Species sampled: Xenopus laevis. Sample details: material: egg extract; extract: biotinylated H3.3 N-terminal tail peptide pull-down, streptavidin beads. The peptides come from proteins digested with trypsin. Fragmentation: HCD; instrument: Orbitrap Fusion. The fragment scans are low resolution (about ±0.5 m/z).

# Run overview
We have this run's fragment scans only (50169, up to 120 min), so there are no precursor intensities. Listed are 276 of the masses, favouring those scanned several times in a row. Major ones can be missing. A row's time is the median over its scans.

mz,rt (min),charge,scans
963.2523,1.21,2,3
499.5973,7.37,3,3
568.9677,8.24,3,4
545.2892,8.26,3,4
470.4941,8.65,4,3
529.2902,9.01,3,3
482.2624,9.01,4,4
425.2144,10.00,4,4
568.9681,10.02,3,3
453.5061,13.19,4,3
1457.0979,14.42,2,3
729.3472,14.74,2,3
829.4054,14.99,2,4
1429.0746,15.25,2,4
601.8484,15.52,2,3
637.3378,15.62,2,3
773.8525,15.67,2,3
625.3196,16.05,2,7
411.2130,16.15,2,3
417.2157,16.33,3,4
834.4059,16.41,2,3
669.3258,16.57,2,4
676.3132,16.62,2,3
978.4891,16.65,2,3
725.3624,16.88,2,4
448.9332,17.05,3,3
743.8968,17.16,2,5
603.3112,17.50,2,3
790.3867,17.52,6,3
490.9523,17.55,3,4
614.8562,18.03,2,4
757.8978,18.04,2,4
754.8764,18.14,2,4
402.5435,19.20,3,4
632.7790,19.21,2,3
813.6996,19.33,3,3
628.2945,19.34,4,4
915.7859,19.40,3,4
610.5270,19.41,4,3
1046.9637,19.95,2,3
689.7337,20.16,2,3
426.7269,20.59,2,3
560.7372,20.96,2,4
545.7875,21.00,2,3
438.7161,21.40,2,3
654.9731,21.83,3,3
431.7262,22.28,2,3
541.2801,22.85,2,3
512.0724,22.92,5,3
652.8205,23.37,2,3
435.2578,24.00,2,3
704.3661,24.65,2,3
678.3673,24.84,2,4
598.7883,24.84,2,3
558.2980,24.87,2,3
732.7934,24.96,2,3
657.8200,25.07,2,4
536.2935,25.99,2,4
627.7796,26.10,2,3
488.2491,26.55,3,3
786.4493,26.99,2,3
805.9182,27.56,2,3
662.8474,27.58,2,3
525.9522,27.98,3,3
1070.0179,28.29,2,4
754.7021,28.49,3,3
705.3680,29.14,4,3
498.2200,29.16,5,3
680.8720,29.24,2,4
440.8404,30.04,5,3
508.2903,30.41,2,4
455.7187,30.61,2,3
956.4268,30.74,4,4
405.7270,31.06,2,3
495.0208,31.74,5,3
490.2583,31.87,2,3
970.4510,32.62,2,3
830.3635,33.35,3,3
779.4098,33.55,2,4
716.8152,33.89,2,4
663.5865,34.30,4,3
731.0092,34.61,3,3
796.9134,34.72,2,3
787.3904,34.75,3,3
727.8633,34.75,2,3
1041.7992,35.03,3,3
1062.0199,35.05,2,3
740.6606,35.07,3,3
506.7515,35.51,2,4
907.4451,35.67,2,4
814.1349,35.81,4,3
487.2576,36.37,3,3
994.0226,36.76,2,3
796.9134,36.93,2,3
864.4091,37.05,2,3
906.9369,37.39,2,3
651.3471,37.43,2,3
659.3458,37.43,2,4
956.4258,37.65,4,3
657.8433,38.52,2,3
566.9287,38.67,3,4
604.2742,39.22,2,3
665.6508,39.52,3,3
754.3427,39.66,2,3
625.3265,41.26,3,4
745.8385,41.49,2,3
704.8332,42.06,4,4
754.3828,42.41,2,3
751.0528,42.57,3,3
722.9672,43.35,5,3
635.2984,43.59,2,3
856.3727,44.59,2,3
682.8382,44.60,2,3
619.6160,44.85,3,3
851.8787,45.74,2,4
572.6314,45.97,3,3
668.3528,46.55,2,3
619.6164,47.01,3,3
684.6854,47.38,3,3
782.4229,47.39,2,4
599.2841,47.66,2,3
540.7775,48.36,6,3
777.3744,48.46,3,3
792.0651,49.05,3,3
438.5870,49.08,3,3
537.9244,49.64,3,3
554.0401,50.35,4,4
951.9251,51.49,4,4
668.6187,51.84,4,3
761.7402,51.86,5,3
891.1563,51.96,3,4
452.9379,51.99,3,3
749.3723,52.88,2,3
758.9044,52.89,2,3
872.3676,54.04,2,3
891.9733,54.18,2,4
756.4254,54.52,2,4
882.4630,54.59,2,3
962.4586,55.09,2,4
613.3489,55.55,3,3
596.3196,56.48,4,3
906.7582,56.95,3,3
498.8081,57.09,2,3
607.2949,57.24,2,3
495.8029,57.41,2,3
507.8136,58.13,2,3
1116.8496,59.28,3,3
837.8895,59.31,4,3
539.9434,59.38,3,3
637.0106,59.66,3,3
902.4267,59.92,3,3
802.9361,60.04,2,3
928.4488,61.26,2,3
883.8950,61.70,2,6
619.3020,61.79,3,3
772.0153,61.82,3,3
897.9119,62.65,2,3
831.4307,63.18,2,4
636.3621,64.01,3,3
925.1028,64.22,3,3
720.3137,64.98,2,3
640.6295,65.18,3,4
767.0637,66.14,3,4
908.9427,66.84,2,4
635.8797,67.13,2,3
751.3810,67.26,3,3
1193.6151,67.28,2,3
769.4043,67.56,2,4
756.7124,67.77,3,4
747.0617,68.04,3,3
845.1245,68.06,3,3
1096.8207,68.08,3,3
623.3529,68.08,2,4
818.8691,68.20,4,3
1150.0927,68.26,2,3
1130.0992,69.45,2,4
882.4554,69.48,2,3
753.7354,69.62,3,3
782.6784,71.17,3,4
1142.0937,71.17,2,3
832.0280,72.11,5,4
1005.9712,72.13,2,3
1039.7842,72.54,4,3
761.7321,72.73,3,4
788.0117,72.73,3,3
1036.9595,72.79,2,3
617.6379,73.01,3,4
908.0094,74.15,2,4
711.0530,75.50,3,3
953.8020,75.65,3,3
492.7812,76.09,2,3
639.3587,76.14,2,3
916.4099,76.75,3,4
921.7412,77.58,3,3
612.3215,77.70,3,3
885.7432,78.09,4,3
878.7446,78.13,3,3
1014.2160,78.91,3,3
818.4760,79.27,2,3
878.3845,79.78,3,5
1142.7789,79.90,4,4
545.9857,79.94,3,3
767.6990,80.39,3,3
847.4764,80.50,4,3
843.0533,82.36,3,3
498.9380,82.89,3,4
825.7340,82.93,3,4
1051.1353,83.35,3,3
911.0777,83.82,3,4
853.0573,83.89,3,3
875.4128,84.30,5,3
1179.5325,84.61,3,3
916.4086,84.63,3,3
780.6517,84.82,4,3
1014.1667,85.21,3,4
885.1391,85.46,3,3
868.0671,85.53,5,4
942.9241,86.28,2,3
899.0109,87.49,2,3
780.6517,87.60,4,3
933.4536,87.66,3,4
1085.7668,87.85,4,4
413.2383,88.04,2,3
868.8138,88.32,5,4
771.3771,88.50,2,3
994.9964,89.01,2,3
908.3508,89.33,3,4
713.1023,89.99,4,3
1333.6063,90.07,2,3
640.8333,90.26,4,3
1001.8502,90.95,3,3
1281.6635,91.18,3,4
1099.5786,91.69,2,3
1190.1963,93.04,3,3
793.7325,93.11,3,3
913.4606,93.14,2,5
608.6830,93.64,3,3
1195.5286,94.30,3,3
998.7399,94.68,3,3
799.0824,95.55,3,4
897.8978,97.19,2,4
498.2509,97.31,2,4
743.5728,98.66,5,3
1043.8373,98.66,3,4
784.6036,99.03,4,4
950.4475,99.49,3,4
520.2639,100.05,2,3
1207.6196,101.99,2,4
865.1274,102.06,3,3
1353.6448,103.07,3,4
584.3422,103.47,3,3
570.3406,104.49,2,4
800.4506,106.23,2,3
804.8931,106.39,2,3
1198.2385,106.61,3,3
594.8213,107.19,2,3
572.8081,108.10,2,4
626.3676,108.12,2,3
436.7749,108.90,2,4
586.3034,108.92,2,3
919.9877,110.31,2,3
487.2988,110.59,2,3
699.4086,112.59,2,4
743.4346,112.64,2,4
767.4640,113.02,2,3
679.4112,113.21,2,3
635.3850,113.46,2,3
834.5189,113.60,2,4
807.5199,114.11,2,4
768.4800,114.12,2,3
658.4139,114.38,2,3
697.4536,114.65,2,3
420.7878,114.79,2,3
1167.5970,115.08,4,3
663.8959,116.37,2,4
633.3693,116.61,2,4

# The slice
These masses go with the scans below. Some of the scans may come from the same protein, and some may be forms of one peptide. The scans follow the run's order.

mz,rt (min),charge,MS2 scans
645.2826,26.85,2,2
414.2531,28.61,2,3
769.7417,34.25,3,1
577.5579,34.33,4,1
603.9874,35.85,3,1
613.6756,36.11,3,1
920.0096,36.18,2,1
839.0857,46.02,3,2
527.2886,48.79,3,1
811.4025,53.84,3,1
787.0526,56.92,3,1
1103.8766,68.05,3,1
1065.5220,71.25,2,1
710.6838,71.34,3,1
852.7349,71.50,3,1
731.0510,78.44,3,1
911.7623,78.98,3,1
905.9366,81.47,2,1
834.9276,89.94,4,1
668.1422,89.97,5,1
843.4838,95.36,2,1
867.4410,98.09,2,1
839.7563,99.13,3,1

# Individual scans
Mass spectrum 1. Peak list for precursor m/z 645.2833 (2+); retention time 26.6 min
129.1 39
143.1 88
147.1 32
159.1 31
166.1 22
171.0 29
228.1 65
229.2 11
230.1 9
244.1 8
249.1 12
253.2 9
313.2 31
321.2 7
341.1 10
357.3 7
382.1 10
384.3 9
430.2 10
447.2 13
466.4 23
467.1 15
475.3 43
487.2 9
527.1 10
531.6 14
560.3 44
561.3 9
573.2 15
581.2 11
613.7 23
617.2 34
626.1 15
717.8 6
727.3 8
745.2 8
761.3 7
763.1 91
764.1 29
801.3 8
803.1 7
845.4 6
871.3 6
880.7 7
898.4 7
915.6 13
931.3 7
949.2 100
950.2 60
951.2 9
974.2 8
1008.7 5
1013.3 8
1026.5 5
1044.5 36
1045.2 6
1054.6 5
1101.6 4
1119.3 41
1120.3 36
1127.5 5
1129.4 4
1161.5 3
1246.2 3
Match: unassigned

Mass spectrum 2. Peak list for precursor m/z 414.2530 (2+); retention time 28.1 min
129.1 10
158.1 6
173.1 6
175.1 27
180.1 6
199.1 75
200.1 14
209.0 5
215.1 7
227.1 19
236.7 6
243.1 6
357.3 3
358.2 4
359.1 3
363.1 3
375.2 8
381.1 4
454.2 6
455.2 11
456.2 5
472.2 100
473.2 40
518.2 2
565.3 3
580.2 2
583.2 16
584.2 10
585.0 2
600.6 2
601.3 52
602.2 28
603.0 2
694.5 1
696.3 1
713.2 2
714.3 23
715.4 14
Match: IIEVTPR - 95%
Protein: Selenide, water dikinase 2 (sephs3.L, A0A8J0Q934)
Fragment matches: y1-NH3 = 158.1 | y1 = 175.1 | a2 = 199.1 | b2-H2O = 209.0 | b2 = 227.1 | y4^2 = 236.7 | y4-H2O = 454.2 | b4 or y4-NH3 = 455.2 | y4 = 472.2 | y4+i = 473.2 | y5-H2O = 583.2 | y5 = 601.3 | y6-H2O = 696.3 | y6 = 714.3 | y6+i = 715.4

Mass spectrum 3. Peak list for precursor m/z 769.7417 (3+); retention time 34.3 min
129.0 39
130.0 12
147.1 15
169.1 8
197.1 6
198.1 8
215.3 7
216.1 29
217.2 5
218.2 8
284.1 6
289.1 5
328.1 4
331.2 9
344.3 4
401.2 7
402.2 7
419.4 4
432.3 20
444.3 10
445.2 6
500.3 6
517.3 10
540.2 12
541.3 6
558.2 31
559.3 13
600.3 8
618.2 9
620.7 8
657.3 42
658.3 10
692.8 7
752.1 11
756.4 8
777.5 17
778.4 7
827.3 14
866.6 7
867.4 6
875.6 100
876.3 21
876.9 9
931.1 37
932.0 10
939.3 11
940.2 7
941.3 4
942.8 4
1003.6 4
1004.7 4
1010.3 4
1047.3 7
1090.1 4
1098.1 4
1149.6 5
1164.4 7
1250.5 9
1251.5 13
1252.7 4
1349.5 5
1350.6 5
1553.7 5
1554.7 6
Match: LTSKQPVGFVTFDNRAGAEAAK - 99%
Protein: RNA-binding protein with multiple splicing 2 (rbpms2, Q9YGP5)
Fragment matches: y1-H2O = 129.0 | y1 = 147.1 | b2-H2O = 197.1 | b4^2 = 216.1 | y2 = 218.2 | b3-H2O = 284.1 | y3 = 289.1 | b6^2 = 328.1 | y4-NH3 = 401.2 | a4 = 402.2 | y9^2 = 444.3 | b5-H2O = 540.2 | b5 = 558.2 | b5+i = 559.3 | y7-NH3 = 600.3 | y18-H2O^3 = 620.7 | y8-NH3 = 756.4 | y15^2 = 777.5 | y16^2 = 827.3 | y17-H2O^2 = 866.6 | y17^2 = 875.6 | y18^2 = 939.3 | y19^2 = 1003.6 | b19^2 = 1010.3 | y20^2 = 1047.3 | y11 = 1149.6 | y12 = 1250.5 | y13 = 1349.5 | y15 = 1553.7

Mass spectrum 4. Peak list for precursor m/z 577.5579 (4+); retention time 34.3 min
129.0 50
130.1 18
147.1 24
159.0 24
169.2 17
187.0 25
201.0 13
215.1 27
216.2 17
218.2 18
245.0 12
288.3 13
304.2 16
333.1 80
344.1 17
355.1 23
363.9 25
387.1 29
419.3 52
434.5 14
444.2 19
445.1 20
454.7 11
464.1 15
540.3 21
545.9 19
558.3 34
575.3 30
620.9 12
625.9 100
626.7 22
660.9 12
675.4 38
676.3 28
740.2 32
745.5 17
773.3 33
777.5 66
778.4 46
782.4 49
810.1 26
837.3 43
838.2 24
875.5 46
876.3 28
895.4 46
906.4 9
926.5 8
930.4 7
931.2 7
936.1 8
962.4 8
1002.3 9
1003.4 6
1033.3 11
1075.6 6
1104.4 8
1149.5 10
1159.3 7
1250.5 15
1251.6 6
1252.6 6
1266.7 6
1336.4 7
Same neutral mass as scan 3, in a different charge state and at about the same time. The peaks in common include that scan's b5, y1, y2, y9^2, y11, y12, y15^2 and y17^2.
Match: LTSKQPVGFVTFDNRAGAEAAK - 99%
Protein: RNA-binding protein with multiple splicing 2 (rbpms2, Q9YGP5)
Fragment matches: y1-H2O = 129.0 | y1 = 147.1 | a2 = 187.0 | b2 = 215.1 | y2 = 218.2 | y5^2 = 245.0 | y9^2 = 444.2 | b5-H2O = 540.3 | b5 = 558.3 | y11^2 = 575.3 | y12^2 = 625.9 | y13^2 = 675.4 | y8 = 773.3 | y15^2 = 777.5 | y17^2 = 875.5 | y10 = 1002.3 | y11 = 1149.5 | y12 = 1250.5 | y12+i = 1251.6

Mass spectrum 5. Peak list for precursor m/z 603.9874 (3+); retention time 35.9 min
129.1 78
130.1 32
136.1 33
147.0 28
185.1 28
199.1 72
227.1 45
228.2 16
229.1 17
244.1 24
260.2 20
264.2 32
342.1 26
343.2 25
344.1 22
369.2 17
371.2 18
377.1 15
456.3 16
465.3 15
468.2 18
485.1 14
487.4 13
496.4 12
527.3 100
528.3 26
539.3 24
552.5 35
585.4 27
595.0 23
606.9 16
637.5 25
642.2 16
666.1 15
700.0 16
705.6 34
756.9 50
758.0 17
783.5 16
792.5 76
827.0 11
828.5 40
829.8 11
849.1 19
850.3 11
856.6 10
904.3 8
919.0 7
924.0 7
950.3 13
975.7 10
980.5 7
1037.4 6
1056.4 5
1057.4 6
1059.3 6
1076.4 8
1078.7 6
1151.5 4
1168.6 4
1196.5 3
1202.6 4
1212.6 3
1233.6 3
Match: ILANGEIVQDDDPRVR - 85%
Protein: protein FAM241B (fam241b.L, A0A1L8FK11)
Fragment matches: a2 = 199.1 | b2 = 227.1 | y4^2 = 264.2 | y4 or b10^2 = 527.3 | y10^2 = 606.9 | y5 or b12^2 = 642.2 | y12^2 = 700.0 | y13^2 = 756.9 | y14-H2O^2 = 783.5 | y14^2 = 792.5 | y15^2 = 849.1 | b11-NH3 = 1151.5 | b11 = 1168.6 | y10 = 1212.6

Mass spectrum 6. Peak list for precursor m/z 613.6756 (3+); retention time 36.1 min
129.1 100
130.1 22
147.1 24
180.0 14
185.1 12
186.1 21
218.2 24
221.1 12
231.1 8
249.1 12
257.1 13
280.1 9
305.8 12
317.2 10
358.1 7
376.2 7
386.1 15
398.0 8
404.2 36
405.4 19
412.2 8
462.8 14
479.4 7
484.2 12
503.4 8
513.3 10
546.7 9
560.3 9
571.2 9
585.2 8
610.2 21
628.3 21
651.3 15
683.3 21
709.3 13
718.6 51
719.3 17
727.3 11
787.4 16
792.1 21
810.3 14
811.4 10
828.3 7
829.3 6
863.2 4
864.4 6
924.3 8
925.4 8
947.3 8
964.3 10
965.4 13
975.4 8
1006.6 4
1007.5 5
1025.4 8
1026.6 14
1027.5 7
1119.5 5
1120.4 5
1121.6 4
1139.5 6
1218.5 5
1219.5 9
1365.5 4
Match: AGKFPSLLTHNENLVAK - 99%
Protein: Large ribosomal subunit protein uL1 (rpl10a, Q7ZYS8)
Fragment matches: b2 or y1-H2O = 129.1 | y1 = 147.1 | y2 = 218.2 | b3 = 257.1 | y3 = 317.2 | a4 = 376.2 | b4-H2O = 386.1 | b4 = 404.2 | y8^2 = 462.8 | y13^3 = 479.4 | b5-NH3 = 484.2 | y9^2 = 513.3 | a6 = 560.3 | b6-NH3 or y15^3 = 571.2 | b7-H2O = 683.3 | y13^2 = 718.6 | y7 = 787.4 | y14^2 = 792.1 | y8 = 924.3 | y9-H2O = 1007.5 | y9 = 1025.4

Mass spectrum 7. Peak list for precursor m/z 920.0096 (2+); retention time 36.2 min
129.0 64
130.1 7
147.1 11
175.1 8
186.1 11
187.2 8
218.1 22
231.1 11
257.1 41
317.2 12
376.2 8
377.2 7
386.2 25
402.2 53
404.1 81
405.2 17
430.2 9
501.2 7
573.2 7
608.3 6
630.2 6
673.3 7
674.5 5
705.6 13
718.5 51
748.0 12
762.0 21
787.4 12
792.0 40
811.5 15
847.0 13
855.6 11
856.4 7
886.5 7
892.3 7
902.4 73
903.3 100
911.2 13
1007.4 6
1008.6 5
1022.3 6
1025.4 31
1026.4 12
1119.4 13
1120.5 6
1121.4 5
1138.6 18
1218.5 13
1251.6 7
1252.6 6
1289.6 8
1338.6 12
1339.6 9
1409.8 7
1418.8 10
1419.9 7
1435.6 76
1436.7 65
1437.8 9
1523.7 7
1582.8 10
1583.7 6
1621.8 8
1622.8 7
Same neutral mass as scan 6, in a different charge state and at about the same time. The peaks in common include scan 6's b4, y1, y2, y3, y7, y9, y13^2 and y14^2.
Match: AGKFPSLLTHNENLVAK - 99%
Protein: Large ribosomal subunit protein uL1 (rpl10a, Q7ZYS8)
Fragment matches: b2 = 129.0 | y1 = 147.1 | y2 = 218.1 | b3 = 257.1 | y3 = 317.2 | a4 = 376.2 | b4-H2O = 386.2 | b4 = 404.1 | b4+i = 405.2 | y4 = 430.2 | b5 = 501.2 | b13^2 = 705.6 | y13^2 = 718.5 | b14^2 = 762.0 | y7 = 787.4 | y14^2 = 792.0 | b15^2 = 811.5 | b16^2 or y15-H2O^2 = 847.0 | precursor-H2O^2 = 911.2 | y9-H2O = 1007.4 | y9 = 1025.4 | y9+i = 1026.4 | y10 = 1138.6 | y11 = 1251.6 | y11+i = 1252.6 | y12 = 1338.6 | y12+i = 1339.6 | b13 = 1409.8 | y13-NH3 = 1418.8 | y13-NH3+i = 1419.9 | y13 = 1435.6 | y13+i = 1436.7 | y14 = 1582.8 | y14+i = 1583.7 | b15 = 1621.8 | b15+i = 1622.8

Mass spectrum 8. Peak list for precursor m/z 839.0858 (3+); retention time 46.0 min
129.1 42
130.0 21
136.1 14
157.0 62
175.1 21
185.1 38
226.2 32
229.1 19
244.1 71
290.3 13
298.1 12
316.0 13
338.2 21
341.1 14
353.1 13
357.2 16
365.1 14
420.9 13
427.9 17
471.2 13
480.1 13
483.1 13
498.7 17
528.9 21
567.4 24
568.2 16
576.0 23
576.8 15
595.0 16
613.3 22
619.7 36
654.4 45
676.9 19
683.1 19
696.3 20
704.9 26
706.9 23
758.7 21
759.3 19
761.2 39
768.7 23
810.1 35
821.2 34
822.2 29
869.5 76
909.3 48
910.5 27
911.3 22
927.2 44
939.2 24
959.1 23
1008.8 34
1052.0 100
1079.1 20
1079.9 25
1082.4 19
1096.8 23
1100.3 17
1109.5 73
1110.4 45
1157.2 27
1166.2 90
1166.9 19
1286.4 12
Match: AILDSYDSELTPTEHSPQLSRR - 99%
Protein: Mitotic spindle assembly checkpoint protein MAD1 (mad1l1.L, A0A8J1LRU7)
Fragment matches: imm. Y = 136.1 | a2 or y1-H2O = 157.0 | y1 = 175.1 | b2 = 185.1 | b3 = 298.1 | y11^2 = 654.4 | y12^2 = 704.9 | y13^2 = 761.2 | b14^2 = 768.7 | y15^2 = 869.5 | y16^2 = 927.2 | y17^2 = 1008.8 | y18^2 = 1052.0 | y9 or y19^2 = 1109.5 | y20-H2O^2 = 1157.2 | y20^2 = 1166.2

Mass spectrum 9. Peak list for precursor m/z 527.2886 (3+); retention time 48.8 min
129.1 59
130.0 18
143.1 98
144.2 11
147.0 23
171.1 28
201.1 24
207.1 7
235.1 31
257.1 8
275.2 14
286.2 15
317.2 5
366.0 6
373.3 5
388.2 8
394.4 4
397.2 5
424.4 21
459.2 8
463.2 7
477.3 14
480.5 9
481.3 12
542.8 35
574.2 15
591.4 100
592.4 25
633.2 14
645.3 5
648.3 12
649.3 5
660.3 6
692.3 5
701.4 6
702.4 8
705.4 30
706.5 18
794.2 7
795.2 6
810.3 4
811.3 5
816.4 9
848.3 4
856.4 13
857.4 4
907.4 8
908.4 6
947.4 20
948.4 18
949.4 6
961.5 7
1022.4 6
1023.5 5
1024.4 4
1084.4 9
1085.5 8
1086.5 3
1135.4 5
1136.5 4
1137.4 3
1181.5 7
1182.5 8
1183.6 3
Match: AVDLPHMDIEALKK - 99%
Protein: Large ribosomal subunit protein uL1 (rpl10a, Q7ZYS8)
Fragment matches: y1-H2O = 129.1 | a2 = 143.1 | y1 = 147.0 | b2 = 171.1 | y2-H2O = 257.1 | y2 = 275.2 | b3 = 286.2 | b6^2 = 317.2 | y3 = 388.2 | y4 = 459.2 | y9^2 = 542.8 | y10^2 = 591.4 | b6 = 633.2 | y11^2 = 648.3 | y6 = 701.4 | y12^2 = 705.4 | y7 = 816.4 | y8 = 947.4 | y9 = 1084.4 | y10 = 1181.5

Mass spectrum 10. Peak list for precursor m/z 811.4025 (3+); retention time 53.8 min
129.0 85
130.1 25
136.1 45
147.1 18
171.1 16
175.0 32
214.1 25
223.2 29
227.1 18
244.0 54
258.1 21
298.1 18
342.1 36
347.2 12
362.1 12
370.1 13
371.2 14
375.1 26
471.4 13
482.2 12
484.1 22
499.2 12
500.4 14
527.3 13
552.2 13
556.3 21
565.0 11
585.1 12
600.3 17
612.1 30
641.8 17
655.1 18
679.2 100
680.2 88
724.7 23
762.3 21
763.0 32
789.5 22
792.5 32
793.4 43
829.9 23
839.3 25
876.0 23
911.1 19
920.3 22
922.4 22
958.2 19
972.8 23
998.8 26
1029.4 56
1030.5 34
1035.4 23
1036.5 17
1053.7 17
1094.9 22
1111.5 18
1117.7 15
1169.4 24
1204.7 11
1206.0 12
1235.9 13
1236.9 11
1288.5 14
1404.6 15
Match: NEMVGEKGLAPEAADQIGGYVQR - 90%
Protein: histidine--tRNA ligase (hars2.L, A0A1L8GX00)
Fragment matches: imm. Y = 136.1 | y1 = 175.0 | b2 = 244.0 | b3 = 375.1 | y6 = 679.2 | y7 = 792.5 | y8 = 920.3 | b10 or y20^2 = 1029.4 | y9 = 1035.4 | y9+i = 1036.5 | y21^2 = 1094.9

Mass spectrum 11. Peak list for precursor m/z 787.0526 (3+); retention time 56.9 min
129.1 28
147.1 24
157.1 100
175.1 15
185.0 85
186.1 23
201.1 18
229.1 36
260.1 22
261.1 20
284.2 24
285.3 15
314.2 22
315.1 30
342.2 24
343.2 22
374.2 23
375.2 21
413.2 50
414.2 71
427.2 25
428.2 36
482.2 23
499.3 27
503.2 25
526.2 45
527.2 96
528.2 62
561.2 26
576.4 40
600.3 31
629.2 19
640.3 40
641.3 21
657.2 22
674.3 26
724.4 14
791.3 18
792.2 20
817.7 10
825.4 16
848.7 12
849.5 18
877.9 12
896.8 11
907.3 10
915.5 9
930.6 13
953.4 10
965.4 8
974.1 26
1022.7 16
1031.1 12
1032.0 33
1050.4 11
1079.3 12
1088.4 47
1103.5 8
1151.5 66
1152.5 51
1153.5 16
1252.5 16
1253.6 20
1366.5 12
Against scan 8, the neutral mass is about 156.10 Da lighter. The peaks in common include scan 8's b2 and y1. Moved by the same mass, divided by the ion's charge: that scan's y11^2 to 576.4 (y10^2 here), y15^2 to 791.3 (y14^2 here), y16^2 to 848.7 (y15^2 here), y17^2 to 930.6 (y16^2 here), y18^2 to 974.1 (y17^2 here).
Match: AILDSYDSELTPTEHSPQLSR - 99%
Protein: Mitotic spindle assembly checkpoint protein MAD1 (mad1l1.L, A0A8J1LRU7)
Fragment matches: a2 or y1-H2O = 157.1 | y1 = 175.1 | b2 = 185.0 | y3 = 375.2 | b4 = 413.2 | b5-H2O = 482.2 | y4 = 503.2 | y10^2 = 576.4 | y5 = 600.3 | y12-H2O^2 = 674.3 | y14^2 = 791.3 | y15^2 = 848.7 | y16^2 = 930.6 | y8 = 953.4 | y17^2 = 974.1 | y19^2 = 1088.4 | y10 = 1151.5 | y10+i = 1152.5 | y11 = 1252.5

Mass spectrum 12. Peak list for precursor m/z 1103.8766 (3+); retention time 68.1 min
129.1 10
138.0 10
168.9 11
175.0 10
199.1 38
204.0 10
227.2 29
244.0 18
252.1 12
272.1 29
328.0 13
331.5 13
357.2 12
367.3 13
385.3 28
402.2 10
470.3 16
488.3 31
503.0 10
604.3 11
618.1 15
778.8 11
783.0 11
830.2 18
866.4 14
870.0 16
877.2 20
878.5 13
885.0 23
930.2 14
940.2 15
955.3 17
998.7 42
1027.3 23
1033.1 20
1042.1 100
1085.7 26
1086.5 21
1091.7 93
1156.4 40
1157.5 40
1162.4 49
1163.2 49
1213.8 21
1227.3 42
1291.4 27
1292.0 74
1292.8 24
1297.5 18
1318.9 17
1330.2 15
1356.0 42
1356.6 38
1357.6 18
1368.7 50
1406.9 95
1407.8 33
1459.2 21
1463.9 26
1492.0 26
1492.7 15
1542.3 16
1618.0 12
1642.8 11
Match: LLTGLTEEEAAVSGGEIRDPDAPSIGQDGGQAR - 99%
Protein: Selenide, water dikinase 2 (sephs3.L, A0A8J0Q934)
Fragment matches: y1 = 175.0 | a2 = 199.1 | b2 = 227.2 | b4-H2O = 367.3 | b4 = 385.3 | y5-H2O or a5 = 470.3 | y5 = 488.3 | y17^2 = 877.2 | y20^2 = 998.7 | y21-H2O^2 = 1033.1 | y21^2 = 1042.1 | y11 = 1085.7 | y22^2 = 1091.7 | y12 = 1156.4 | y24^2 = 1162.4 | y25^2 = 1227.3 | y26^2 = 1292.0 | y27^2 = 1356.0 | y14 = 1368.7 | y28^2 = 1406.9 | y30^2 = 1492.0 | y31^2 = 1542.3

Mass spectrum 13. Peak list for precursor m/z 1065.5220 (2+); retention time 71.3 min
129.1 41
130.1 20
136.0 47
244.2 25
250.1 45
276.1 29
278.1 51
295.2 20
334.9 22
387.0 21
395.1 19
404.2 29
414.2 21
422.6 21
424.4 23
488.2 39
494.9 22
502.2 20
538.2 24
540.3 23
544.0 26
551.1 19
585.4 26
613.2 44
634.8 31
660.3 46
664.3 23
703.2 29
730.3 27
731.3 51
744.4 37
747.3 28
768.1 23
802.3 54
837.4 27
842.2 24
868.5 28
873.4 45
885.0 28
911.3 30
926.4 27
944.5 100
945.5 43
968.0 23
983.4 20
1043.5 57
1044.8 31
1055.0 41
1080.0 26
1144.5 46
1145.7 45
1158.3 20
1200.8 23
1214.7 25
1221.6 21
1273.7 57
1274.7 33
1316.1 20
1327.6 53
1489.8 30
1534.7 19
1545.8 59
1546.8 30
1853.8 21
Match: NYGSYGSQETVAAAATADLLK - 99%
Protein: Secretory carrier-associated membrane protein (scamp3.L, Q6DDF8)
Fragment matches: imm. Y = 136.0 | a2 = 250.1 | b2 = 278.1 | b4-H2O = 404.2 | y4 = 488.2 | y6 = 660.3 | y7 = 731.3 | y8 = 802.3 | y9 = 873.4 | y10-H2O = 926.4 | y10 = 944.5 | y10+i = 945.5 | y11 = 1043.5 | y12 = 1144.5 | y13 = 1273.7 | y13+i = 1274.7 | y16 = 1545.8 | y16+i = 1546.8 | b19-NH3 = 1853.8

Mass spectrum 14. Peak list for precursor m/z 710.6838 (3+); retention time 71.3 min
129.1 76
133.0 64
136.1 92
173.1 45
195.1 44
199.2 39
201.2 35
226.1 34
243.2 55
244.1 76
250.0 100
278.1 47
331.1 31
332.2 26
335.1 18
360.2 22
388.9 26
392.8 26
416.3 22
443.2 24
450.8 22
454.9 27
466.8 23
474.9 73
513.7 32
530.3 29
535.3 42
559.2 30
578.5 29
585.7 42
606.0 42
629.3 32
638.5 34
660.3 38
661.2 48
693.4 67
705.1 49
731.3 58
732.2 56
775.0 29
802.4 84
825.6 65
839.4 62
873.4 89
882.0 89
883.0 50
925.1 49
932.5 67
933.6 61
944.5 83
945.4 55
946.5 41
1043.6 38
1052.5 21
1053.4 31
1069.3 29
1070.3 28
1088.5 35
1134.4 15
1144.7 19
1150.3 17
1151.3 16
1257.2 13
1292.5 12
Same neutral mass as scan 13, in a different charge state and at about the same time. Recurring here: that scan's b2, y6, y7, y8, y9, y10, y11 and y12.
Match: NYGSYGSQETVAAAATADLLK - 99%
Protein: Secretory carrier-associated membrane protein (scamp3.L, Q6DDF8)
Fragment matches: y1-H2O = 129.1 | imm. Y = 136.1 | a2 = 250.0 | b2 = 278.1 | b3 = 335.1 | b10-H2O^2 = 535.3 | y5 = 559.2 | b12^2 = 629.3 | y6 = 660.3 | y7 = 731.3 | y8 = 802.4 | y9 = 873.4 | y10 = 944.5 | y10+i = 945.4 | y11 = 1043.6 | b10-H2O = 1069.3 | y12 = 1144.7

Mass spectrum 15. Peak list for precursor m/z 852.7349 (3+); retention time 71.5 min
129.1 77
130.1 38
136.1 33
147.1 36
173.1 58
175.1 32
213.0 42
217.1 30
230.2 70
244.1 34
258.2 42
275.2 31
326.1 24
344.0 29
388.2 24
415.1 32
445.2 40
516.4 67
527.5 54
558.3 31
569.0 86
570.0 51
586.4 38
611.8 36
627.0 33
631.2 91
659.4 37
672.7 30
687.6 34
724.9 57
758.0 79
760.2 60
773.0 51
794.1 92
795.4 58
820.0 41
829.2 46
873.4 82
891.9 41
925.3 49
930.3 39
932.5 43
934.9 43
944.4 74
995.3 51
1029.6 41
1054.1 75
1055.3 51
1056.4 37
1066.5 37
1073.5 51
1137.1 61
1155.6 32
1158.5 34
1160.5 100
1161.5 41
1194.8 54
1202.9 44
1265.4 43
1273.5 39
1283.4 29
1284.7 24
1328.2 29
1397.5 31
Match: VQDHNAEMETQLSEALEDAGIQK - 99%
Protein: Mitotic spindle assembly checkpoint protein MAD1 (mad1l1.L, A0A8J1LRU7)
Fragment matches: y1 = 147.1 | b3-NH3 = 326.1 | y3 = 388.2 | y4 = 445.2 | y6 = 631.2 | y7 = 760.2 | b7 = 794.1 | y8 = 873.4 | b8 = 925.3 | y9 = 944.4 | y10 = 1073.5 | y11 = 1160.5 | y11+i = 1161.5 | y12 = 1273.5 | b11 = 1283.4

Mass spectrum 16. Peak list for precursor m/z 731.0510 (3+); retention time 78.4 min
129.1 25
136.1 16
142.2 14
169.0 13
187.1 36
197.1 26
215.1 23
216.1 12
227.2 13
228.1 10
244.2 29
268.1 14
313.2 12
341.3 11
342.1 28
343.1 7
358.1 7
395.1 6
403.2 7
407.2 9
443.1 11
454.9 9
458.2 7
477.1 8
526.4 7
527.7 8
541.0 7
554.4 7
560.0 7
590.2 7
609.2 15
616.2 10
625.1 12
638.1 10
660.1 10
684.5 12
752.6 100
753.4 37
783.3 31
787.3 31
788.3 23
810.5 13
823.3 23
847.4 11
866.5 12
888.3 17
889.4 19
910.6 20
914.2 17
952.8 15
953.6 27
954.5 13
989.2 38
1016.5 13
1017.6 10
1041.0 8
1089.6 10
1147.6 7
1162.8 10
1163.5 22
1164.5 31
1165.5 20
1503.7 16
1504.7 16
Match: LTASSLDPSGVFKTPSWIER - 90%
Protein: Neutral alpha-glucosidase AB (XELAEV_18022257mg, A0A974D4G3)
Fragment matches: a2 = 187.1 | b2-H2O = 197.1 | b2 = 215.1 | b3-H2O = 268.1 | y13^2 = 752.6 | y6 = 787.3 | y15^2 = 866.5 | y7 = 888.3 | y17^2 = 953.6 | y18^2 = 989.2 | y8 = 1016.5 | y8+i = 1017.6 | y9 = 1163.5 | y13 = 1503.7 | y13+i = 1504.7

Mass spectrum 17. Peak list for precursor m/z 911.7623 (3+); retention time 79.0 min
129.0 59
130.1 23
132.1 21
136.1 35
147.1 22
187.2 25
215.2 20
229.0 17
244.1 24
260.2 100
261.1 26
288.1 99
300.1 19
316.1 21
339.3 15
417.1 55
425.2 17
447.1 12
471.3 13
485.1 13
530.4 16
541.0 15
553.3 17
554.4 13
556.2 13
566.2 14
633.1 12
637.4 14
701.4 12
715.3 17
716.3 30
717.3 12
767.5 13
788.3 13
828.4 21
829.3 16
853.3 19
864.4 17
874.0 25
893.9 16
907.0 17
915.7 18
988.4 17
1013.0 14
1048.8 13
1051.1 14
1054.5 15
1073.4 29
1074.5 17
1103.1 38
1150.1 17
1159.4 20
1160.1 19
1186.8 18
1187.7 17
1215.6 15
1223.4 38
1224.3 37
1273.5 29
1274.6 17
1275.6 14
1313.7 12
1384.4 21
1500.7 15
Match: TWELSNNMQEVQSIDEIYKYDK - 99%
Protein: COP9 signalosome complex subunit 5 (cops5, Q6GLM9)
Fragment matches: y1-H2O = 129.0 | imm. Y = 136.1 | y1 = 147.1 | y2-H2O = 244.1 | a2 = 260.2 | b2 = 288.1 | b3 = 417.1 | y3 = 425.2 | y4 = 553.3 | y10^2 = 637.4 | y11^2 = 701.4 | y5 = 716.3 | y5+i = 717.3 | y8 = 1073.4 | y8+i = 1074.5 | y19-H2O^2 = 1150.1 | y19^2 = 1159.4 | y20^2 = 1223.4 | y10 = 1273.5 | y10+i = 1274.6 | y12 = 1500.7

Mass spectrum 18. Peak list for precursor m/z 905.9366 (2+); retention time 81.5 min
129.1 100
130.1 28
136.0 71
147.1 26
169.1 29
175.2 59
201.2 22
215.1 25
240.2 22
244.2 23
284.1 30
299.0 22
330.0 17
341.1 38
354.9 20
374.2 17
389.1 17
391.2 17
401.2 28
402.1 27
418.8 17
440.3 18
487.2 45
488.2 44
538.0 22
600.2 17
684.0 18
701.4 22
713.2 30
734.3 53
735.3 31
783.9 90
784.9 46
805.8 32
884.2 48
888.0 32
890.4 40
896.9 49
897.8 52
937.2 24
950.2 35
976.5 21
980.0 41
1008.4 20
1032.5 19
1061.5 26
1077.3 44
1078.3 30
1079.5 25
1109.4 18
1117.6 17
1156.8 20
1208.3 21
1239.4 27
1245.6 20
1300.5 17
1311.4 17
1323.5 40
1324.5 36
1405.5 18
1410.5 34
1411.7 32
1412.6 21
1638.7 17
Match: [Acetyl]-SDRSPFETDMLTLTR - 99%
Protein: Fructose-1,6-bisphosphatase isozyme 2 (fbp2.L, Q66IR7)
Fragment matches: y1 = 175.2 | y3 = 389.1 | b3 = 401.2 | y6 = 734.3 | y6+i = 735.3 | y13^2 = 783.9 | precursor-H2O^2 = 896.9 | precursor-NH3^2 = 897.8 | y8 = 950.2 | b9 = 1077.3 | b9+i = 1078.3 | b10 = 1208.3 | y11 = 1323.5 | y11+i = 1324.5 | b12-NH3 = 1405.5 | y12 = 1410.5

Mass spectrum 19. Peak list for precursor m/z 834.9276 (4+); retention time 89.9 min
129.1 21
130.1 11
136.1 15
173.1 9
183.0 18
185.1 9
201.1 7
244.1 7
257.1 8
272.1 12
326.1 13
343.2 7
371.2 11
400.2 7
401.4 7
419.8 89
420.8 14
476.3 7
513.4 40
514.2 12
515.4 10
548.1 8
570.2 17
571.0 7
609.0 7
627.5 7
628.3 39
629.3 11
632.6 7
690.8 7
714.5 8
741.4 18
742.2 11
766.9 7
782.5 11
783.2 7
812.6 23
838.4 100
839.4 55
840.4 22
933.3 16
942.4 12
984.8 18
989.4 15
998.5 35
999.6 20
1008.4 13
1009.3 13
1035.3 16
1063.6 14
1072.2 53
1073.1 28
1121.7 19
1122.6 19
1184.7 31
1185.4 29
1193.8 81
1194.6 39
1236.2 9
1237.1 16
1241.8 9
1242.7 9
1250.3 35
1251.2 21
Match: SDTEHNNNNIEEEVRTLFVSGLPIDIKPR - 99%
Protein: RNA-binding protein with multiple splicing 2 (rbpms2, Q9YGP5)
Fragment matches: y3^2 = 201.1 | y4^2 = 257.1 | y2 = 272.1 | y6^2 = 371.2 | y3 = 400.2 | y7^2 = 419.8 | y8^2 = 476.3 | y4 = 513.4 | y4+i = 514.2 | b5 or b10^2 = 570.2 | y5 = 628.3 | y5+i = 629.3 | y6 = 741.4 | y6+i = 742.2 | y7 = 838.4 | y7+i = 839.4 | b17-H2O^2 = 989.4 | b17^2 = 998.5 | y9 or b9-H2O = 1008.4 | y18^2 = 1035.3 | b18^2 = 1072.2 | b19^2 = 1121.7 | b21-H2O^2 = 1184.7 | b21^2 = 1193.8 | b22^2 = 1250.3

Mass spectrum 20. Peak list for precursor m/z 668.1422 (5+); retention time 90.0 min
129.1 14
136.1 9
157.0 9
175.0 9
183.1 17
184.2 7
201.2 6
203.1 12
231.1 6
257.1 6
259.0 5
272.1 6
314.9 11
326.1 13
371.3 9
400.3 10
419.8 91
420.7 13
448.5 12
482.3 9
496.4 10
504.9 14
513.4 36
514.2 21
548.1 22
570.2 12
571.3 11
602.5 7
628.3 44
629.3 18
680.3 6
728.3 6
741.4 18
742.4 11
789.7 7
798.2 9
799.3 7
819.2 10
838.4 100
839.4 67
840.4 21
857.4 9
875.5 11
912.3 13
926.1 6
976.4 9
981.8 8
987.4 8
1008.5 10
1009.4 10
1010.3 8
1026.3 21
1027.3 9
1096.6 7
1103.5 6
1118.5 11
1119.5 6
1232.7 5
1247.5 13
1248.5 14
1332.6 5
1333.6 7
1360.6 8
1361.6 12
Same neutral mass as scan 19, at another charge and at about the same time. The peaks in common include that scan's y3, y4, y4^2, y5, y6, y6^2, y7 and y7^2.
Match: SDTEHNNNNIEEEVRTLFVSGLPIDIKPR - 99%
Protein: RNA-binding protein with multiple splicing 2 (rbpms2, Q9YGP5)
Fragment matches: y1-H2O = 157.0 | y1 = 175.0 | b2 = 203.1 | y4^2 = 257.1 | y2 = 272.1 | y5^2 = 314.9 | y6^2 = 371.3 | y3 = 400.3 | y7^2 = 419.8 | y9^2 = 504.9 | y4 = 513.4 | b5 or b10^2 = 570.2 | y5 = 628.3 | y5+i = 629.3 | y6 = 741.4 | y6+i = 742.4 | b7 = 798.2 | y7 = 838.4 | y7+i = 839.4 | b8 = 912.3 | y9 = 1008.5 | b9-NH3 = 1009.4 | b9-NH3+i = 1010.3 | b9 = 1026.3 | b9+i = 1027.3

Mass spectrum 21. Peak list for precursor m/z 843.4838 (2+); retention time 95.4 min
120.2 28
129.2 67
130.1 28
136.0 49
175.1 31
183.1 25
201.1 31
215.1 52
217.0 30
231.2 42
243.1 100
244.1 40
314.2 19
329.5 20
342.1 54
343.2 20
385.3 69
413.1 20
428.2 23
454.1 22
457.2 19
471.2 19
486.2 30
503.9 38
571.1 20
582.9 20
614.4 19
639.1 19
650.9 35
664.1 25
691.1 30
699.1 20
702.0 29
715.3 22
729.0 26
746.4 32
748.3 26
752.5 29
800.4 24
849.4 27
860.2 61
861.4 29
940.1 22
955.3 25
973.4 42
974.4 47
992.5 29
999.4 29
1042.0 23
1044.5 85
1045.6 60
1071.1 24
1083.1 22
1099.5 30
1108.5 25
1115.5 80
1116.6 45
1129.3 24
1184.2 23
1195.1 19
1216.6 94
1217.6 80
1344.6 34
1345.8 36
Match: ELVQTAAINFLTPLR - 99%
Protein: a variant or close relative of Endophilin-B1 (sh3glb1.S, A0A8J1N0I5)
Fragment matches: imm. F = 120.2 | y1 = 175.1 | a2 = 215.1 | b2 = 243.1 | a3 = 314.2 | b3 = 342.1 | y3 = 385.3 | y4 = 486.2 | b5 = 571.1 | y6 = 746.4 | y7 = 860.2 | y7+i = 861.4 | y8 = 973.4 | y9 = 1044.5 | y9+i = 1045.6 | y10 = 1115.5 | y10+i = 1116.6 | y11 = 1216.6 | y11+i = 1217.6 | y12 = 1344.6 | y12+i = 1345.8

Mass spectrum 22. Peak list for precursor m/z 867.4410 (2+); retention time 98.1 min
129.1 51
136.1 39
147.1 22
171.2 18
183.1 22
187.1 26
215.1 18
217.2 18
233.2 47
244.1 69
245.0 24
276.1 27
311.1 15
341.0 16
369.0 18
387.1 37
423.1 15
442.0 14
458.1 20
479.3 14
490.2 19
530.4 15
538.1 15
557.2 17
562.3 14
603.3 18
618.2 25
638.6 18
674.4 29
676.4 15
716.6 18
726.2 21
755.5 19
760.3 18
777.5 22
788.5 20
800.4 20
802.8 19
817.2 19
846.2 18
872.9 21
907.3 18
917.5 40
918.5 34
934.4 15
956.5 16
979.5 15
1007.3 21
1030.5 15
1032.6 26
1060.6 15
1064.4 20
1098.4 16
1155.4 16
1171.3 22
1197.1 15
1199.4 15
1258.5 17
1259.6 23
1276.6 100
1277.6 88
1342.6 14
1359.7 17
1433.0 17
Match: [Acetyl]-TDQAPFNTDVITLTR - 99%
Protein: a variant or close relative of Fructose-1,6-bisphosphatase isozyme 2 (fbp2.L, Q66IR7)
Fragment matches: y2 = 276.1 | b3-H2O = 369.0 | b3 = 387.1 | b4 = 458.1 | y4 = 490.2 | b5-NH3 = 538.1 | y5 = 603.3 | a6 or y12^2 = 674.4 | y7-NH3 = 800.4 | y7 = 817.2 | b8 = 917.5 | y8 = 918.5 | y9 = 1032.6 | y11-NH3 = 1259.6 | y11 = 1276.6 | y11+i = 1277.6

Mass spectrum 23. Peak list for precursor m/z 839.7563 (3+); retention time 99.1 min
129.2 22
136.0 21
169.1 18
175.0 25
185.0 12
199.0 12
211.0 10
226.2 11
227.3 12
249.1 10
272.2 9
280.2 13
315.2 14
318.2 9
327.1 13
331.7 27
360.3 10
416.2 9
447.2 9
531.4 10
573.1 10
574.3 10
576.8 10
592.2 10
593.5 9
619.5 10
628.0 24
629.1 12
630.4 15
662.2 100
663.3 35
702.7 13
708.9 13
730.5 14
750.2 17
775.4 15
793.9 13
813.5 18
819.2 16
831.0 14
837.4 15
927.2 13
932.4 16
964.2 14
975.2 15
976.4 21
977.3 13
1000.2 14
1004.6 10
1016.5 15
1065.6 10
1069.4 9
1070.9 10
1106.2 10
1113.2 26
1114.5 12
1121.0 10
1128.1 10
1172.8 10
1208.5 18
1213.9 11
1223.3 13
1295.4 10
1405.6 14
Match: YEAPQTFYLPVTMNSIPVYQR - 90%
Protein: Neutral alpha-glucosidase AB (XELAEV_18022257mg, A0A974D4G3)
Fragment matches: imm. Y = 136.0 | y1 = 175.0 | y5^2 = 331.7 | y5 = 662.2 | y5+i = 663.3 | y12^2 = 702.7 | y6 = 775.4 | b7-H2O or b14-H2O^2 = 819.2 | y8 = 976.4 | y8+i = 977.3 | b8 = 1000.2 | y19^2 = 1113.2 | y10 = 1208.5

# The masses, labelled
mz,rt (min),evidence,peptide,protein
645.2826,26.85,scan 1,unknown,-
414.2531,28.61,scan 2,IIEVTPR,sephs3.L
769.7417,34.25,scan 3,LTSKQPVGFVTFDNRAGAEAAK,rbpms2
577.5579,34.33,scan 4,LTSKQPVGFVTFDNRAGAEAAK,rbpms2
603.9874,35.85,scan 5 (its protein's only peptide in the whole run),ILANGEIVQDDDPRVR,fam241b.L (rests on one peptide)
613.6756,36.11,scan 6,AGKFPSLLTHNENLVAK,rpl10a
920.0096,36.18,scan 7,AGKFPSLLTHNENLVAK,rpl10a
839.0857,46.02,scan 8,AILDSYDSELTPTEHSPQLSRR,mad1l1.L
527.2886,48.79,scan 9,AVDLPHMDIEALKK,rpl10a
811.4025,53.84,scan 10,NEMVGEKGLAPEAADQIGGYVQR,hars2.L
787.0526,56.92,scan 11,AILDSYDSELTPTEHSPQLSR,mad1l1.L
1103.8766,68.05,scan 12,LLTGLTEEEAAVSGGEIRDPDAPSIGQDGGQAR,sephs3.L
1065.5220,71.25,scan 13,NYGSYGSQETVAAAATADLLK,scamp3.L
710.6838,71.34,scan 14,NYGSYGSQETVAAAATADLLK,scamp3.L
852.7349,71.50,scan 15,VQDHNAEMETQLSEALEDAGIQK,mad1l1.L
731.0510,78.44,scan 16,LTASSLDPSGVFKTPSWIER,Neutral alpha-glucosidase AB (A0A974D4G3)
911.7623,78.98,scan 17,TWELSNNMQEVQSIDEIYKYDK,cops5
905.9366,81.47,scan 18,[Acetyl]-SDRSPFETDMLTLTR,fbp2.L
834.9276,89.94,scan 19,SDTEHNNNNIEEEVRTLFVSGLPIDIKPR,rbpms2
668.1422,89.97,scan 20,SDTEHNNNNIEEEVRTLFVSGLPIDIKPR,rbpms2
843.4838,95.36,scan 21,ELVQTAAINFLTPLR,a variant or close relative of sh3glb1.S
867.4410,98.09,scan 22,[Acetyl]-TDQAPFNTDVITLTR,a variant or close relative of fbp2.L
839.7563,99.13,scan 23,YEAPQTFYLPVTMNSIPVYQR,Neutral alpha-glucosidase AB (A0A974D4G3)

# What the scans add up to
- Scans 2 and 12: 2 peptides of Selenide, water dikinase 2 (sephs3.L, A0A8J0Q934). These scans cover residues 53-85 and 394-400 of its 417 residues.
- Scans 3, 4, 19 and 20: 2 peptides of RNA-binding protein with multiple splicing 2 (rbpms2, Q9YGP5). These scans cover residues 6-34 and 53-74 of its 196 residues.
- Scans 6, 7 and 9: 2 peptides of Large ribosomal subunit protein uL1 (rpl10a, Q7ZYS8). These scans cover residues 79-92 and 131-147 of its 217 residues.
- Scans 8, 11 and 15: 3 peptides of Mitotic spindle assembly checkpoint protein MAD1 (mad1l1.L, A0A8J1LRU7). These scans cover residues 414-435 and 446-468 of its 730 residues.
- Scans 16 and 23: 2 peptides of Neutral alpha-glucosidase AB (XELAEV_18022257mg, A0A974D4G3). These scans cover residues 841-861 and 927-946 of its 999 residues.
- Scans 18 and 22: 2 peptides of Fructose-1,6-bisphosphatase isozyme 2 (fbp2.L, Q66IR7) or of its close relatives.